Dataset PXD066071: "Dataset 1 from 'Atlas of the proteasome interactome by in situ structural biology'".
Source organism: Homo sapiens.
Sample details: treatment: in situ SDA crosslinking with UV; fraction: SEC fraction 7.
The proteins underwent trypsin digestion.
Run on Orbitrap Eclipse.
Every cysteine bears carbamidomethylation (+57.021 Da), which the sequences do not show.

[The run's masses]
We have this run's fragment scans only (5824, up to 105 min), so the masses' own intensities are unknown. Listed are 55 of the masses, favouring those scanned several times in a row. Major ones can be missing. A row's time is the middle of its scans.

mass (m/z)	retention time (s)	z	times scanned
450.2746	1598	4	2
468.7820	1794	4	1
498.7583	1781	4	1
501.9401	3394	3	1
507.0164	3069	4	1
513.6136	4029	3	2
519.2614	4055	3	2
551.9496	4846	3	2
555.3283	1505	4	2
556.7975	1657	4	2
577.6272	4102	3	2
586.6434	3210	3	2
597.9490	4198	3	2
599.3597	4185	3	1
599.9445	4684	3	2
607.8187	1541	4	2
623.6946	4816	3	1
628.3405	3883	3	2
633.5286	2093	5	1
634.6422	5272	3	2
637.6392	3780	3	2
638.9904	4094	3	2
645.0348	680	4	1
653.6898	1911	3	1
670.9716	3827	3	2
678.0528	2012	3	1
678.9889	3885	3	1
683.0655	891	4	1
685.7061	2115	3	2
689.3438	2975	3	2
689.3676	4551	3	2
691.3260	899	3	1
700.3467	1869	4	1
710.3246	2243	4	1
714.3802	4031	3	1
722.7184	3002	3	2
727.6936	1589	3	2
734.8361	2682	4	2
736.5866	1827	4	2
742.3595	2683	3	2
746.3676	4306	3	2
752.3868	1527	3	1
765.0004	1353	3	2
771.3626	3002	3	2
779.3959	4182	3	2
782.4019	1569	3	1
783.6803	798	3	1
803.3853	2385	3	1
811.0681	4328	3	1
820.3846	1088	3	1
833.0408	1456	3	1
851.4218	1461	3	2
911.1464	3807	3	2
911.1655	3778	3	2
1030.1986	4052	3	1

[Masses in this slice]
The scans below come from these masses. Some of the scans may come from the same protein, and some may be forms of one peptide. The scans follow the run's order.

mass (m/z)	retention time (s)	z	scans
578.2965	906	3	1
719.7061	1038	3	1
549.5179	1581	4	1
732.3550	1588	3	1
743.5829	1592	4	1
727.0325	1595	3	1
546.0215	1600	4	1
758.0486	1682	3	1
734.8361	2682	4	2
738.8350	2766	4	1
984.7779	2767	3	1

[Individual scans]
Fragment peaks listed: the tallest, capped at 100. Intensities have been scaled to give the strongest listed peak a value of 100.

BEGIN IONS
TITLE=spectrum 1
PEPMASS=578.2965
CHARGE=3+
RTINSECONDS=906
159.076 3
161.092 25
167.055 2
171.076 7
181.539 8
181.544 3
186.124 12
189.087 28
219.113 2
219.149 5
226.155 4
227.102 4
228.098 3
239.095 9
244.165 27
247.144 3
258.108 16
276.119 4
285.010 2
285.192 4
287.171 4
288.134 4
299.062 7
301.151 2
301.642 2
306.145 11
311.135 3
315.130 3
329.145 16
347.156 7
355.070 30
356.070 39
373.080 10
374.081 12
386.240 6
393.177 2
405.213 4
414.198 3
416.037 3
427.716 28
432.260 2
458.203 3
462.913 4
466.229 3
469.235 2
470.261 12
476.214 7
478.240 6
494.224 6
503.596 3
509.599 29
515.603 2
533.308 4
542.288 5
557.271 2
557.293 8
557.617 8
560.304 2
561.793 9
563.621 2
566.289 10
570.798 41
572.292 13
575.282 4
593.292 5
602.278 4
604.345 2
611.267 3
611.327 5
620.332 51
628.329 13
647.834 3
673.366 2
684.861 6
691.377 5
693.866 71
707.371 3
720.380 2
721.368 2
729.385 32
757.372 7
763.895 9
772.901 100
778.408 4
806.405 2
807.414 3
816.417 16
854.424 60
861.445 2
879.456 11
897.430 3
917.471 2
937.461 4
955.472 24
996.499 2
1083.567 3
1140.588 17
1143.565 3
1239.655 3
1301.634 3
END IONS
Interpretation: TSSAFVGKTPEASPEPK (confident)
Interpreted peaks: int(SA) = 159.076; a2 = 161.092; b2-18 = 171.076; int(GK) = 186.124; b2 = 189.087; int(AF) = 219.113; int(FV-28) = 219.149; y2-18 = 226.155; int(PE) = 227.102; y2 = 244.165; int(FV) = 247.144; b3-18 = 258.108; b3 = 276.119; int(VGK) = 285.192; int(GKT) = 287.171; int(SAF-18) = 288.134; int(SAF) = 306.145; b4-18 = 329.145; b4 = 347.156; int(VGKT) = 386.240; int(SSAF) = 393.177; int(SAFV) = 405.213; y8^2 = 427.716; int(FVGK) = 432.260; a5 = 466.229; y9-18^2 = 469.235; y4 = 470.261; b5-18 = 476.214; y9^2 = 478.240; b5 = 494.224; y15^3 = 515.603; y10^2 = 542.288; y5 = 557.293; y11-18^2 = 561.793; y11^2 = 570.798; precursor-18^3 = 572.292; b6-18 = 575.282; b6 = 593.292; int(PEASPE) = 611.267; y12-18^2 = 611.327; y12^2 = 620.332; y6 = 628.329; y13-18^2 = 684.861; y13^2 = 693.866; y14-18^2 = 720.380; y14^2 = 729.385; y7 = 757.372; y15-18^2 = 763.895; y15^2 = 772.901; b8 = 778.408; y16-18^2 = 807.414; y16^2 = 816.417; y8 = 854.424; b9-18 = 861.445; b9 = 879.456; y9-18 = 937.461; y9 = 955.472; y10 = 1083.567; y11 = 1140.588; y12 = 1239.655

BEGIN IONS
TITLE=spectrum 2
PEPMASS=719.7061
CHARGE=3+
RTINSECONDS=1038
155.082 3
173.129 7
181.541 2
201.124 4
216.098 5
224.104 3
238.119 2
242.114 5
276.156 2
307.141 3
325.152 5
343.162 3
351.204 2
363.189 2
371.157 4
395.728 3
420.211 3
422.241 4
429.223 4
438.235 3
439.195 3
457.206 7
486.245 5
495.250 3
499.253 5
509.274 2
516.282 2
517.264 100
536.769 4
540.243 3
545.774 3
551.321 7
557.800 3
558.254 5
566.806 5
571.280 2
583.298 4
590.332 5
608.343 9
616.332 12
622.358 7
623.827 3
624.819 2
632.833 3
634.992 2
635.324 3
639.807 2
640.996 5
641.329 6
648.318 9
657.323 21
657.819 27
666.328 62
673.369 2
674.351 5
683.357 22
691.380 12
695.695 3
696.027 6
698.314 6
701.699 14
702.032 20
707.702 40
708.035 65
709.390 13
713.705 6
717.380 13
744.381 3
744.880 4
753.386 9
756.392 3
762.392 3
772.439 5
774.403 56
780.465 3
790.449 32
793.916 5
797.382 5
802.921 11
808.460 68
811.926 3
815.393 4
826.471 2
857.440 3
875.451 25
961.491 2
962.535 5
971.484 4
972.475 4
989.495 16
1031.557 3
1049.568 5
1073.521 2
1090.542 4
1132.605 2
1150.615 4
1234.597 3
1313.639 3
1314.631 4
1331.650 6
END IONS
Interpretation: TVGTPIASVPGSTNTGTVPGSEK (confident)
Interpreted peaks: int(PG) = 155.082; a2 = 173.129; b2 = 201.124; int(TN) = 216.098; int(PGS-18) = 224.104; int(PGS) = 242.114; y2 = 276.156; int(PGST) = 343.162; y3 = 363.189; int(PGSE) = 371.157; y4 = 420.211; y9-18^2 = 429.223; int(PGSTN) = 457.206; y10-18^2 = 486.245; y10^2 = 495.250; y5-18 = 499.253; y5 = 517.264; y11-18^2 = 536.769; y11^2 = 545.774; b6-18 = 551.321; int(PGSTNT) = 558.254; y6 = 616.332; b7-18 = 622.358; y14-18^2 = 657.323; y14-17^2 = 657.819; y14^2 = 666.328; b8-18 = 709.390; precursor-18^3 = 713.705; y7 = 717.380; y8-18 = 756.392; y8 = 774.403; b9-18 = 808.460; b9 = 826.471; y9-18 = 857.440; y9 = 875.451; b11-18 = 962.535; y10-18 = 971.484; y10-17 = 972.475; y10 = 989.495; b12-18 = 1049.568; y11-17 = 1073.521; y11 = 1090.542; b13-18 = 1150.615; y13 = 1234.597; y14-18 = 1313.639; y14-17 = 1314.631; y14 = 1331.650

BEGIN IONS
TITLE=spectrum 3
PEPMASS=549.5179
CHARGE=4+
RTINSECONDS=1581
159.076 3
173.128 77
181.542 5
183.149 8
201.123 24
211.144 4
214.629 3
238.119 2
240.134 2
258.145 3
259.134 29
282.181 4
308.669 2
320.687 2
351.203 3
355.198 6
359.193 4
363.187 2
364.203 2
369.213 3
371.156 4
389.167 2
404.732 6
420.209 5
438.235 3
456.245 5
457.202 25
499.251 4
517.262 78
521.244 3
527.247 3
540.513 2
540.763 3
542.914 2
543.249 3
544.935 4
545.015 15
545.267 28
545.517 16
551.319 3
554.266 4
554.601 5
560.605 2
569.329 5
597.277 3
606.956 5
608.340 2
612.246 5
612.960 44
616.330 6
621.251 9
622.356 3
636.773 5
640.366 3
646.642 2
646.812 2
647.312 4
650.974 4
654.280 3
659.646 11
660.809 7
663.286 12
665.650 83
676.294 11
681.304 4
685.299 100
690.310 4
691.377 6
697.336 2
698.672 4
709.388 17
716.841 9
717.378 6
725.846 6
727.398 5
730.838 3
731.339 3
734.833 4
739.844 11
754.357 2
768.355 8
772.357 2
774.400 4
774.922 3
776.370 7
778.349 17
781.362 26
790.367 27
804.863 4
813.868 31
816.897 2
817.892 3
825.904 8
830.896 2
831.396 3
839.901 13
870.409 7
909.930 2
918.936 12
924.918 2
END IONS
Interpretation: no peptide assigned

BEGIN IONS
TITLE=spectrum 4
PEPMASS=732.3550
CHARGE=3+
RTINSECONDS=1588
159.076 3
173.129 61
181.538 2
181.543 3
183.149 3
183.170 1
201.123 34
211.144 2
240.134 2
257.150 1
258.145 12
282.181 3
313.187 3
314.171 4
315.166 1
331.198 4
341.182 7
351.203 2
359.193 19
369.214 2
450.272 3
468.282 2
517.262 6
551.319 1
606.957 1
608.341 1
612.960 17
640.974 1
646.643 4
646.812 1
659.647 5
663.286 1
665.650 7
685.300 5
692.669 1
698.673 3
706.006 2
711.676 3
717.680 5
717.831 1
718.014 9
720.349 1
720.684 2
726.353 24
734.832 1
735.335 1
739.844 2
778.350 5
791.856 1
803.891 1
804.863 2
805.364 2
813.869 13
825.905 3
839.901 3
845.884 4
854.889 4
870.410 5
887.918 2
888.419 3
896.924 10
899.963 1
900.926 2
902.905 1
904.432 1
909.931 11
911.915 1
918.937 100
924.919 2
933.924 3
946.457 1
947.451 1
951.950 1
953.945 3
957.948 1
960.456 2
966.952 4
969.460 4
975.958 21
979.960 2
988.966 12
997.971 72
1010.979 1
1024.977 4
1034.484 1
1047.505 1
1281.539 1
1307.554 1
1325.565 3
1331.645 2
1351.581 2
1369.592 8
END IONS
Interpretation: TVGTPIASVPGSTNTGTVPGSEK and a calcium ion in place of two protons (+37.947 Da), position not fixed by the fragments (tentative)
Interpreted peaks: int(GT) = 159.076; a2 = 173.129; int(PI-28) = 183.149; b2 = 201.123; int(PI) = 211.144; b3-18 = 240.134; b3 = 258.145; int(PIA) = 282.181; a4 = 331.198; b4-18 = 341.182; b4 = 359.193; int(GTPI) = 369.214; int(PIASV) = 468.282; b6-18 = 551.319; y20^3 = 646.643; y21^3 = 665.650; y14^2 = 685.300; y22^3 = 698.673; precursor-18^3 = 726.353; y15^2 = 734.832; y15^2 13C = 735.335; y16^2 = 778.350; y17-18^2 = 804.863; y17-18^2 13C = 805.364; y17^2 = 813.869; y18^2 = 870.410; y19-18^2 = 909.931; y19^2 = 918.937; y20-18^2 = 960.456; y20^2 = 969.460; y21-18^2 = 988.966; y21^2 = 997.971; y22^2 = 1047.505; y14-18 = 1351.581; y14 = 1369.592

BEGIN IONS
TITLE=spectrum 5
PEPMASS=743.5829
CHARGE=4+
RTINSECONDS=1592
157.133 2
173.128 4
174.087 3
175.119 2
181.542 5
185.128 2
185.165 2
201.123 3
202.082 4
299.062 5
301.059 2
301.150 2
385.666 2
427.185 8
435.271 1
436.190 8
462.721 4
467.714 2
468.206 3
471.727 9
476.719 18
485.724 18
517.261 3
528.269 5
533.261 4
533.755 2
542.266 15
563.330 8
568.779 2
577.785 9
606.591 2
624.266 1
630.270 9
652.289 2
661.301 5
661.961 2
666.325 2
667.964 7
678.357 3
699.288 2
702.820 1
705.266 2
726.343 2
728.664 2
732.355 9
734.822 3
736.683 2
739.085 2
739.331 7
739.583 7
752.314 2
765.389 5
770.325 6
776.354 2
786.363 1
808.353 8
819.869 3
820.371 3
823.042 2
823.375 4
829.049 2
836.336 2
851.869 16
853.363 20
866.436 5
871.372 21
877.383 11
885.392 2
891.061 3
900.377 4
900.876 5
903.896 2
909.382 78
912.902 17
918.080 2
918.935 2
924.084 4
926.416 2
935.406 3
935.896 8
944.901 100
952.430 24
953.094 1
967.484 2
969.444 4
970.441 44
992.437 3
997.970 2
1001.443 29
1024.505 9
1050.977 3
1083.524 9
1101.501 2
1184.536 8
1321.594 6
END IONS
Interpretation: NSVCHTATVIAN(deam)SFM(ox)HCGTTSDQFLR (confident)
Interpreted peaks: int(IA-28) = 157.133; int(TV-28) = 173.128; a2 = 174.087; y1 = 175.119; int(IA) = 185.128; int(TV) = 201.123; b2 = 202.082; b3 = 301.150; b7^2 = 385.666; b8-18^2 = 427.185; y3 = 435.271; b8^2 = 436.190; b9-18^2 = 476.719; b9^2 = 485.724; b10-18^2 = 533.261; b10-17^2 = 533.755; b10^2 = 542.266; y4 = 563.330; b11-18^2 = 568.779; b11^2 = 577.785; y15^3 = 606.591; y16^3 = 630.270; y11^2 = 661.301; y17^3 = 667.964; y5 = 678.357; b6 = 699.288; y12-64^2 = 702.820; y12^2 = 734.822; precursor-18^4 = 739.085; precursor-17^4 = 739.331; precursor-17^4 13C = 739.583; b7-18 = 752.314; y6 = 765.389; b7 = 770.325; y13-64^2 = 776.354; y13^2 = 808.353; y14-64^2 = 819.869; y14-64^2 13C = 820.371; y14^2 = 851.869; b8-18 = 853.363; y7 = 866.436; b8 = 871.372; y15-64^2 = 877.383; b16-18^2 = 885.392; y23^3 = 891.061; y15-18^2 = 900.377; y15-17^2 = 900.876; y15^2 = 909.382; y16-64^2 = 912.902; y24^3 = 924.084; y16-18^2 = 935.896; y16^2 = 944.901; b9-18 = 952.430; y25^3 = 953.094; y8 = 967.484; y17-64^2 = 969.444; b9 = 970.441; y17-18^2 = 992.437; y17^2 = 1001.443; y9 = 1024.505; y18^2 = 1050.977; b10 = 1083.524; y19^2 = 1101.501; y10 = 1184.536; y11 = 1321.594

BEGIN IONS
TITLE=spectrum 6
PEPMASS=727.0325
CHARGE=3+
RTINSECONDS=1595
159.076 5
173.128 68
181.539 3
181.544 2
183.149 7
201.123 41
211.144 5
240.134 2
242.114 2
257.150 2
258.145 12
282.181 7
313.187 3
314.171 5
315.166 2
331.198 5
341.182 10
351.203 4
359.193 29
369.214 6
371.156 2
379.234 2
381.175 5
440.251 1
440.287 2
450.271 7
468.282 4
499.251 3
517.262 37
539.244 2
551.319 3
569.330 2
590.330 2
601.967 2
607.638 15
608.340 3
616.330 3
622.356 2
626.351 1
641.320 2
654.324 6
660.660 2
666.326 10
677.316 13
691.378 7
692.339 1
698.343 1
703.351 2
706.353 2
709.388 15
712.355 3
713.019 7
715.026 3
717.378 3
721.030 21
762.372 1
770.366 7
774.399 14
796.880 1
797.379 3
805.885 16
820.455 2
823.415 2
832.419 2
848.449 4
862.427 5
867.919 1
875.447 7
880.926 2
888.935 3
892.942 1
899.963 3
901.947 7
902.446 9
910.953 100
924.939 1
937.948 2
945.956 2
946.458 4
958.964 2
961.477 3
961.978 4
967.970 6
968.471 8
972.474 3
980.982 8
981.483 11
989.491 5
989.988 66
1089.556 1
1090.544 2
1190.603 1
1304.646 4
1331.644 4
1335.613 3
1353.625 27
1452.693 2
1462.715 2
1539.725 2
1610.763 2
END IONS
Interpretation: no peptide assigned

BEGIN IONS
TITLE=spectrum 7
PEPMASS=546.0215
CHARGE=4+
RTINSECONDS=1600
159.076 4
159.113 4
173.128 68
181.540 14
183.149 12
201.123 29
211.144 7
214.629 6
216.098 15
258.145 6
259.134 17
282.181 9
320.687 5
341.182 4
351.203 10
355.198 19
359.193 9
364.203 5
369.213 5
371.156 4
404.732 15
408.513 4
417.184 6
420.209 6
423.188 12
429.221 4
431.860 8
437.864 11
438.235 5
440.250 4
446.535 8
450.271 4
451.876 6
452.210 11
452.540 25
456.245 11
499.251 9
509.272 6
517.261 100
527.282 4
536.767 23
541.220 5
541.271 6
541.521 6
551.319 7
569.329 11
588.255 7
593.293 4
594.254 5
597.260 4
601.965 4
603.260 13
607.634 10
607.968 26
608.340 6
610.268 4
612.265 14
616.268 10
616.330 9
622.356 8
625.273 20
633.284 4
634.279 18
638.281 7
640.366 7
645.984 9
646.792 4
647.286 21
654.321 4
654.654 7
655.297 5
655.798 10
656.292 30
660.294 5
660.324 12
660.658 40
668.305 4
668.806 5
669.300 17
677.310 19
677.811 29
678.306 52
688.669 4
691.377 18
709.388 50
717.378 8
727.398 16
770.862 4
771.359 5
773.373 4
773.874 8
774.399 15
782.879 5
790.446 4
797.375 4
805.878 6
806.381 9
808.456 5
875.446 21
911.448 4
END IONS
Interpretation: not identified

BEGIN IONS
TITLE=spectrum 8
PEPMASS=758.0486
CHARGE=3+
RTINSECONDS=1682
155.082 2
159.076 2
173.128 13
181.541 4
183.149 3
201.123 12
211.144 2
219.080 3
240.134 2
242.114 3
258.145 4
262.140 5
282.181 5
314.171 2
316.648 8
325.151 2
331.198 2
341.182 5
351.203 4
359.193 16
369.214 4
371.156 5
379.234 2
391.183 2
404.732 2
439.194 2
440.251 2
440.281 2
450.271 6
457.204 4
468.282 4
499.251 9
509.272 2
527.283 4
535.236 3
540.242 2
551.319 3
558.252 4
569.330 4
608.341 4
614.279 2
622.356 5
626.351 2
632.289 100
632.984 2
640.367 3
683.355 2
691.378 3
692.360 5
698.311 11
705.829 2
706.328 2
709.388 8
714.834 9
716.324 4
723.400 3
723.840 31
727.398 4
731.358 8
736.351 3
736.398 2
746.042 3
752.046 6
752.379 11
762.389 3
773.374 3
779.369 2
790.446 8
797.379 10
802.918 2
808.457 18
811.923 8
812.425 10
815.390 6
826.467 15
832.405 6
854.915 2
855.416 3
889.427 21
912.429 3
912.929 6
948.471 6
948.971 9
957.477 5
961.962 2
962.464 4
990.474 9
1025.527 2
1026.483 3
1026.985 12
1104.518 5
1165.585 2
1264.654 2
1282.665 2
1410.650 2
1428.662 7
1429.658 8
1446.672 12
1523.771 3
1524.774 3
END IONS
Compared with scan 2, the neutral mass is about 115.03 Da heavier. Shared peaks include that scan's b2 and b9. Shifted by that mass: that scan's y2 to 391.183 (y3 here), y4 to 535.236 (y5 here), y5 to 632.289 (y6 here), y6 to 731.358 (y7 here), y7 to 832.405 (y8 here).
Interpretation: TVGTPIASVPGSTNTGTVPGSEKD (confident)
Interpreted peaks: int(PG) = 155.082; int(GT) = 159.076; a2 = 173.128; int(PI-28) = 183.149; b2 = 201.123; int(PI) = 211.144; b3-18 = 240.134; int(PGS) = 242.114; b3 = 258.145; y2 = 262.140; int(PIA) = 282.181; y6^2 = 316.648; a4 = 331.198; b4-18 = 341.182; b4 = 359.193; int(GTPI) = 369.214; int(PGSE) = 371.156; y3 = 391.183; int(PGSTN) = 457.204; int(PIASV) = 468.282; int(PGSEK) = 499.251; y5 = 535.236; b6-18 = 551.319; int(PGSTNT) = 558.252; b6 = 569.330; y6-18 = 614.279; b7-18 = 622.356; y6 = 632.289; b7 = 640.367; b8-18 = 709.388; y15-18^2 = 714.834; y15^2 = 723.840; b8 = 727.398; y7 = 731.358; precursor-18^3 = 752.046; precursor-17^3 = 752.379; y16^2 = 773.374; b9-18 = 808.457; b9 = 826.467; y8 = 832.405; y9 = 889.427; y20-18^2 = 948.471; y20-17^2 = 948.971; y20^2 = 957.477; y10 = 990.474; y11 = 1104.518; b14-18 = 1264.654; b14 = 1282.665; y15-18 = 1428.662; y15-17 = 1429.658; y15 = 1446.672; b17-18 = 1523.771; b17-18 13C = 1524.774

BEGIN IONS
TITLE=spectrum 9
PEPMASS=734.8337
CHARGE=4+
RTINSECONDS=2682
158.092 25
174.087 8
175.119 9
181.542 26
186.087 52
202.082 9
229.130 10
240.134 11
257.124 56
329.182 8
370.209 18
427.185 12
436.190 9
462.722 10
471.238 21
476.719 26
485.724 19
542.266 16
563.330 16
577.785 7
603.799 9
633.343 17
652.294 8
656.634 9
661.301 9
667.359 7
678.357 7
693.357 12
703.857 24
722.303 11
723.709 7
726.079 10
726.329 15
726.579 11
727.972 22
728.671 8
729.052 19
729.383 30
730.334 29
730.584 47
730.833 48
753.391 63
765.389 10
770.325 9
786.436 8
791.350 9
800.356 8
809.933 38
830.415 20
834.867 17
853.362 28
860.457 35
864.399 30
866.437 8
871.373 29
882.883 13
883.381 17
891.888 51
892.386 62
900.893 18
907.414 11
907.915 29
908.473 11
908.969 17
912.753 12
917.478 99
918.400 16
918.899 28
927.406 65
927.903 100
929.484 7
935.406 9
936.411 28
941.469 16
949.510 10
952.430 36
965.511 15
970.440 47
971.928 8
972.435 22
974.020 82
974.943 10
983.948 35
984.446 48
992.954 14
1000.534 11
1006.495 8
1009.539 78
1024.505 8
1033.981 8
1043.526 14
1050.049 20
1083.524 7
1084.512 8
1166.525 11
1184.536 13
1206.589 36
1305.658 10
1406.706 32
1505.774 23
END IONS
Against scan 5, the neutral mass is about 35.00 Da lighter. Recurring here: that scan's y1, y4, y5, y6, y7, y9, y10 and y11^2. Moved by the same mass, divided by the ion's charge: that scan's y15^2 to 891.888, y16^2 to 927.406, y17^2 to 983.948.
Interpretation: NSVCHTATVIANS(-h2o)FMHCGTTSDQFLR (leaning)
Interpreted peaks: y1-17 = 158.092; a2 = 174.087; y1 = 175.119; b2 = 202.082; b8-18^2 = 427.185; b8^2 = 436.190; b9-18^2 = 476.719; b9^2 = 485.724; b10^2 = 542.266; y4 = 563.330; b11^2 = 577.785; y11-18^2 = 652.294; y11^2 = 661.301; y5 = 678.357; precursor-18^4 = 730.334; precursor-17^4 = 730.584; precursor-17^4 13C = 730.833; y6 = 765.389; b7 = 770.325; y13-18^2 = 791.350; y13^2 = 800.356; y14^2 = 834.867; b8-18 = 853.362; y7 = 866.437; b8 = 871.373; y15-18^2 = 882.883; y15-17^2 = 883.381; y15^2 = 891.888; y15^2 13C = 892.386; y16-18^2 = 918.400; y16-17^2 = 918.899; y16^2 = 927.406; y16^2 13C = 927.903; b9-18 = 952.430; b9 = 970.440; y17-18^2 = 974.943; y17^2 = 983.948; y17^2 13C = 984.446; y9-18 = 1006.495; y9 = 1024.505; b10 = 1083.524; y10-18 = 1166.525; y10 = 1184.536

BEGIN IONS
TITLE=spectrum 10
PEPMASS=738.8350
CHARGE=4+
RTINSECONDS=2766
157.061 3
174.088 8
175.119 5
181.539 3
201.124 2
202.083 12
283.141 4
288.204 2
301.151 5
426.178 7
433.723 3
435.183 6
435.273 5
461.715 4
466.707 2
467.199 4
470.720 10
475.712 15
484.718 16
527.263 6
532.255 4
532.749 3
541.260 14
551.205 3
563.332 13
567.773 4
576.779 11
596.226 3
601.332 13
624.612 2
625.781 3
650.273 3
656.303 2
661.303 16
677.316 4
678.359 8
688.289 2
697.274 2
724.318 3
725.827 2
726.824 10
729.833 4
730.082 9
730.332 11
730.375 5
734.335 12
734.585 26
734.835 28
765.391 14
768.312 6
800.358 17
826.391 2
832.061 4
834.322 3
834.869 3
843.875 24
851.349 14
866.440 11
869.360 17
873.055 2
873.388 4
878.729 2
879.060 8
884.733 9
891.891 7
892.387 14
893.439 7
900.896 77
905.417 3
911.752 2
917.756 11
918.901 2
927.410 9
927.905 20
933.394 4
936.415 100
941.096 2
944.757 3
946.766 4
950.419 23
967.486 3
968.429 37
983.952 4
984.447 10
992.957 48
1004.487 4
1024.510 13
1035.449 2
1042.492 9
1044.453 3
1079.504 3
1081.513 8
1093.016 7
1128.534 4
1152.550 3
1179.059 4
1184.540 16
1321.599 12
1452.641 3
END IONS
Relative to scan 5, this peptide measures about 18.99 Da lighter. Recurring here: scan 5's y5, y6, y7, y8, y9, y10, y11 and y11^2. Moved by the same mass, divided by the ion's charge: that scan's y23^3 to 884.733, y24^3 to 917.756, y25^3 to 946.766.
Interpretation: NSVCH(ox)T(-h2o)ATVIANSFMHCGTTSDQFLR (fairly confident)
Interpreted peaks: a2 = 174.088; y1 = 175.119; int(TV) = 201.124; b2 = 202.083; b3-18 = 283.141; y2 = 288.204; b3 = 301.151; b8-18^2 = 426.178; y7^2 = 433.723; b8^2 = 435.183; y3 = 435.273; b9-18^2 = 475.712; b9^2 = 484.718; b10-18^2 = 532.255; b10-17^2 = 532.749; b10^2 = 541.260; y4 = 563.332; b11-18^2 = 567.773; b11^2 = 576.779; b5-18 = 596.226; y16^3 = 624.612; y11^2 = 661.303; b13^2 = 677.316; y5 = 678.359; b6 = 697.274; y12^2 = 726.824; precursor-18^4 = 734.335; precursor-17^4 = 734.585; precursor-17^4 13C = 734.835; y6 = 765.391; b7 = 768.312; y13^2 = 800.358; y14-18^2 = 834.869; y14^2 = 843.875; b8-18 = 851.349; y7 = 866.440; b8 = 869.360; y23^3 = 884.733; y15-18^2 = 891.891; y15-17^2 = 892.387; y15^2 = 900.896; y24^3 = 917.756; y16-18^2 = 927.410; y16-17^2 = 927.905; y16^2 = 936.415; y25^3 = 946.766; b9-18 = 950.419; y8 = 967.486; b9 = 968.429; y17-18^2 = 983.952; y17-17^2 = 984.447; y17^2 = 992.957; y9 = 1024.510; y18^2 = 1042.492; b10 = 1081.513; y19^2 = 1093.016; y20^2 = 1128.534; b11 = 1152.550; y10 = 1184.540; y11 = 1321.599; y12 = 1452.641

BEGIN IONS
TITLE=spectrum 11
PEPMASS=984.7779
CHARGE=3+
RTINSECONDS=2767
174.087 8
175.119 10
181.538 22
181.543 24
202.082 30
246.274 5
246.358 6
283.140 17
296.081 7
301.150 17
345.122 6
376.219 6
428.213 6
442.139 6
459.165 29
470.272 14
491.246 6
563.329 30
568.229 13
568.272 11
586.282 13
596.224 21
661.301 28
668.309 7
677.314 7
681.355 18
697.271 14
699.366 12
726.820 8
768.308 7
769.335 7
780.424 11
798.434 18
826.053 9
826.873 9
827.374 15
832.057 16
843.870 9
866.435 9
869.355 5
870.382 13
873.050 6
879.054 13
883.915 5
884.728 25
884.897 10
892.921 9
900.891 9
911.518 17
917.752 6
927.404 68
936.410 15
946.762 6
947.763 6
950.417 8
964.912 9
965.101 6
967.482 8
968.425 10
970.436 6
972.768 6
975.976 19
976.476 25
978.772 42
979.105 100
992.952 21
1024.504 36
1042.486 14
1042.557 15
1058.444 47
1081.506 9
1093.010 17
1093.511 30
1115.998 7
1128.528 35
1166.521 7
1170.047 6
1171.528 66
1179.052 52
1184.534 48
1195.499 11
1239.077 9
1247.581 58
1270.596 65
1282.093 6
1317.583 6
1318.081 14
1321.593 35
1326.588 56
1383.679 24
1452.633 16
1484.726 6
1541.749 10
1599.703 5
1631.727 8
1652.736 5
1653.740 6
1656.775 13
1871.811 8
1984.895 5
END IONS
Interpretation: NSVCH(ox)T(-h2o)ATVIANSFMHCGTTSDQFLR (tentative)
Interpreted peaks: a2 = 174.087; y1 = 175.119; b2 = 202.082; b3-18 = 283.140; b3 = 301.150; y4 = 563.329; b5-18 = 596.224; y11^2 = 661.301; b13-18^2 = 668.309; b13^2 = 677.314; b6 = 697.271; y12^2 = 726.820; b7 = 768.308; y14^2 = 843.870; y7 = 866.435; b8 = 869.355; y23^3 = 884.728; b16^2 = 884.897; y15^2 = 900.891; y24^3 = 917.752; y16-18^2 = 927.404; y16^2 = 936.410; y25^3 = 946.762; b9-18 = 950.417; b17^2 = 964.912; y8 = 967.482; b9 = 968.425; precursor-18^3 = 978.772; precursor-17^3 = 979.105; y17^2 = 992.952; y9 = 1024.504; y18^2 = 1042.486; b10 = 1081.506; y19^2 = 1093.010; y19^2 13C = 1093.511; y20^2 = 1128.528; y10-18 = 1166.521; y21^2 = 1170.047; y10 = 1184.534; b22^2 = 1195.499; y23-18^2 = 1317.583; y23-17^2 = 1318.081; y11 = 1321.593; y23^2 = 1326.588; y12 = 1452.633; y13 = 1599.703; b15 = 1631.727; y16 = 1871.811; y17 = 1984.895

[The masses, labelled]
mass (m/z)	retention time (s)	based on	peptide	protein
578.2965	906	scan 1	TSSAFVGKTPEASPEPK	PSMD1
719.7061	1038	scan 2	TVGTPIASVPGSTNTGTVPGSEK	PSMD1
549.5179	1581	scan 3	unlabelled	-
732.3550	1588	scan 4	TVGTPIASVPGSTNTGTVPGSEK, carrying a calcium ion in place of two protons (+37.947 Da) at an undetermined site (only a guess)	PSMD1, if the peptide is right
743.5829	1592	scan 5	NSVCHTATVIAN(deam)SFM(ox)HCGTTSDQFLR	PSMD1
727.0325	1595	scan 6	unlabelled	-
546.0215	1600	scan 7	unlabelled	-
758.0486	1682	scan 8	TVGTPIASVPGSTNTGTVPGSEKD	PSMD1
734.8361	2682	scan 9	NSVCHTATVIANS(-h2o)FMHCGTTSDQFLR (uncertain)	PSMD1, if the peptide is right
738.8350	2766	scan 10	NSVCH(ox)T(-h2o)ATVIANSFMHCGTTSDQFLR	PSMD1
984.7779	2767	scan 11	NSVCH(ox)T(-h2o)ATVIANSFMHCGTTSDQFLR (only a guess)	PSMD1, if the peptide is right

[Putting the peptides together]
- Scans 1, 2, 5, 8 and 10: 4 peptides of 26S proteasome non-ATPase regulatory subunit 1 (PSMD1, Q99460). These scans cover residues 270-293, 303-319 and 362-387 of its 953 residues. Scans 4, 9 and 11 may belong here too.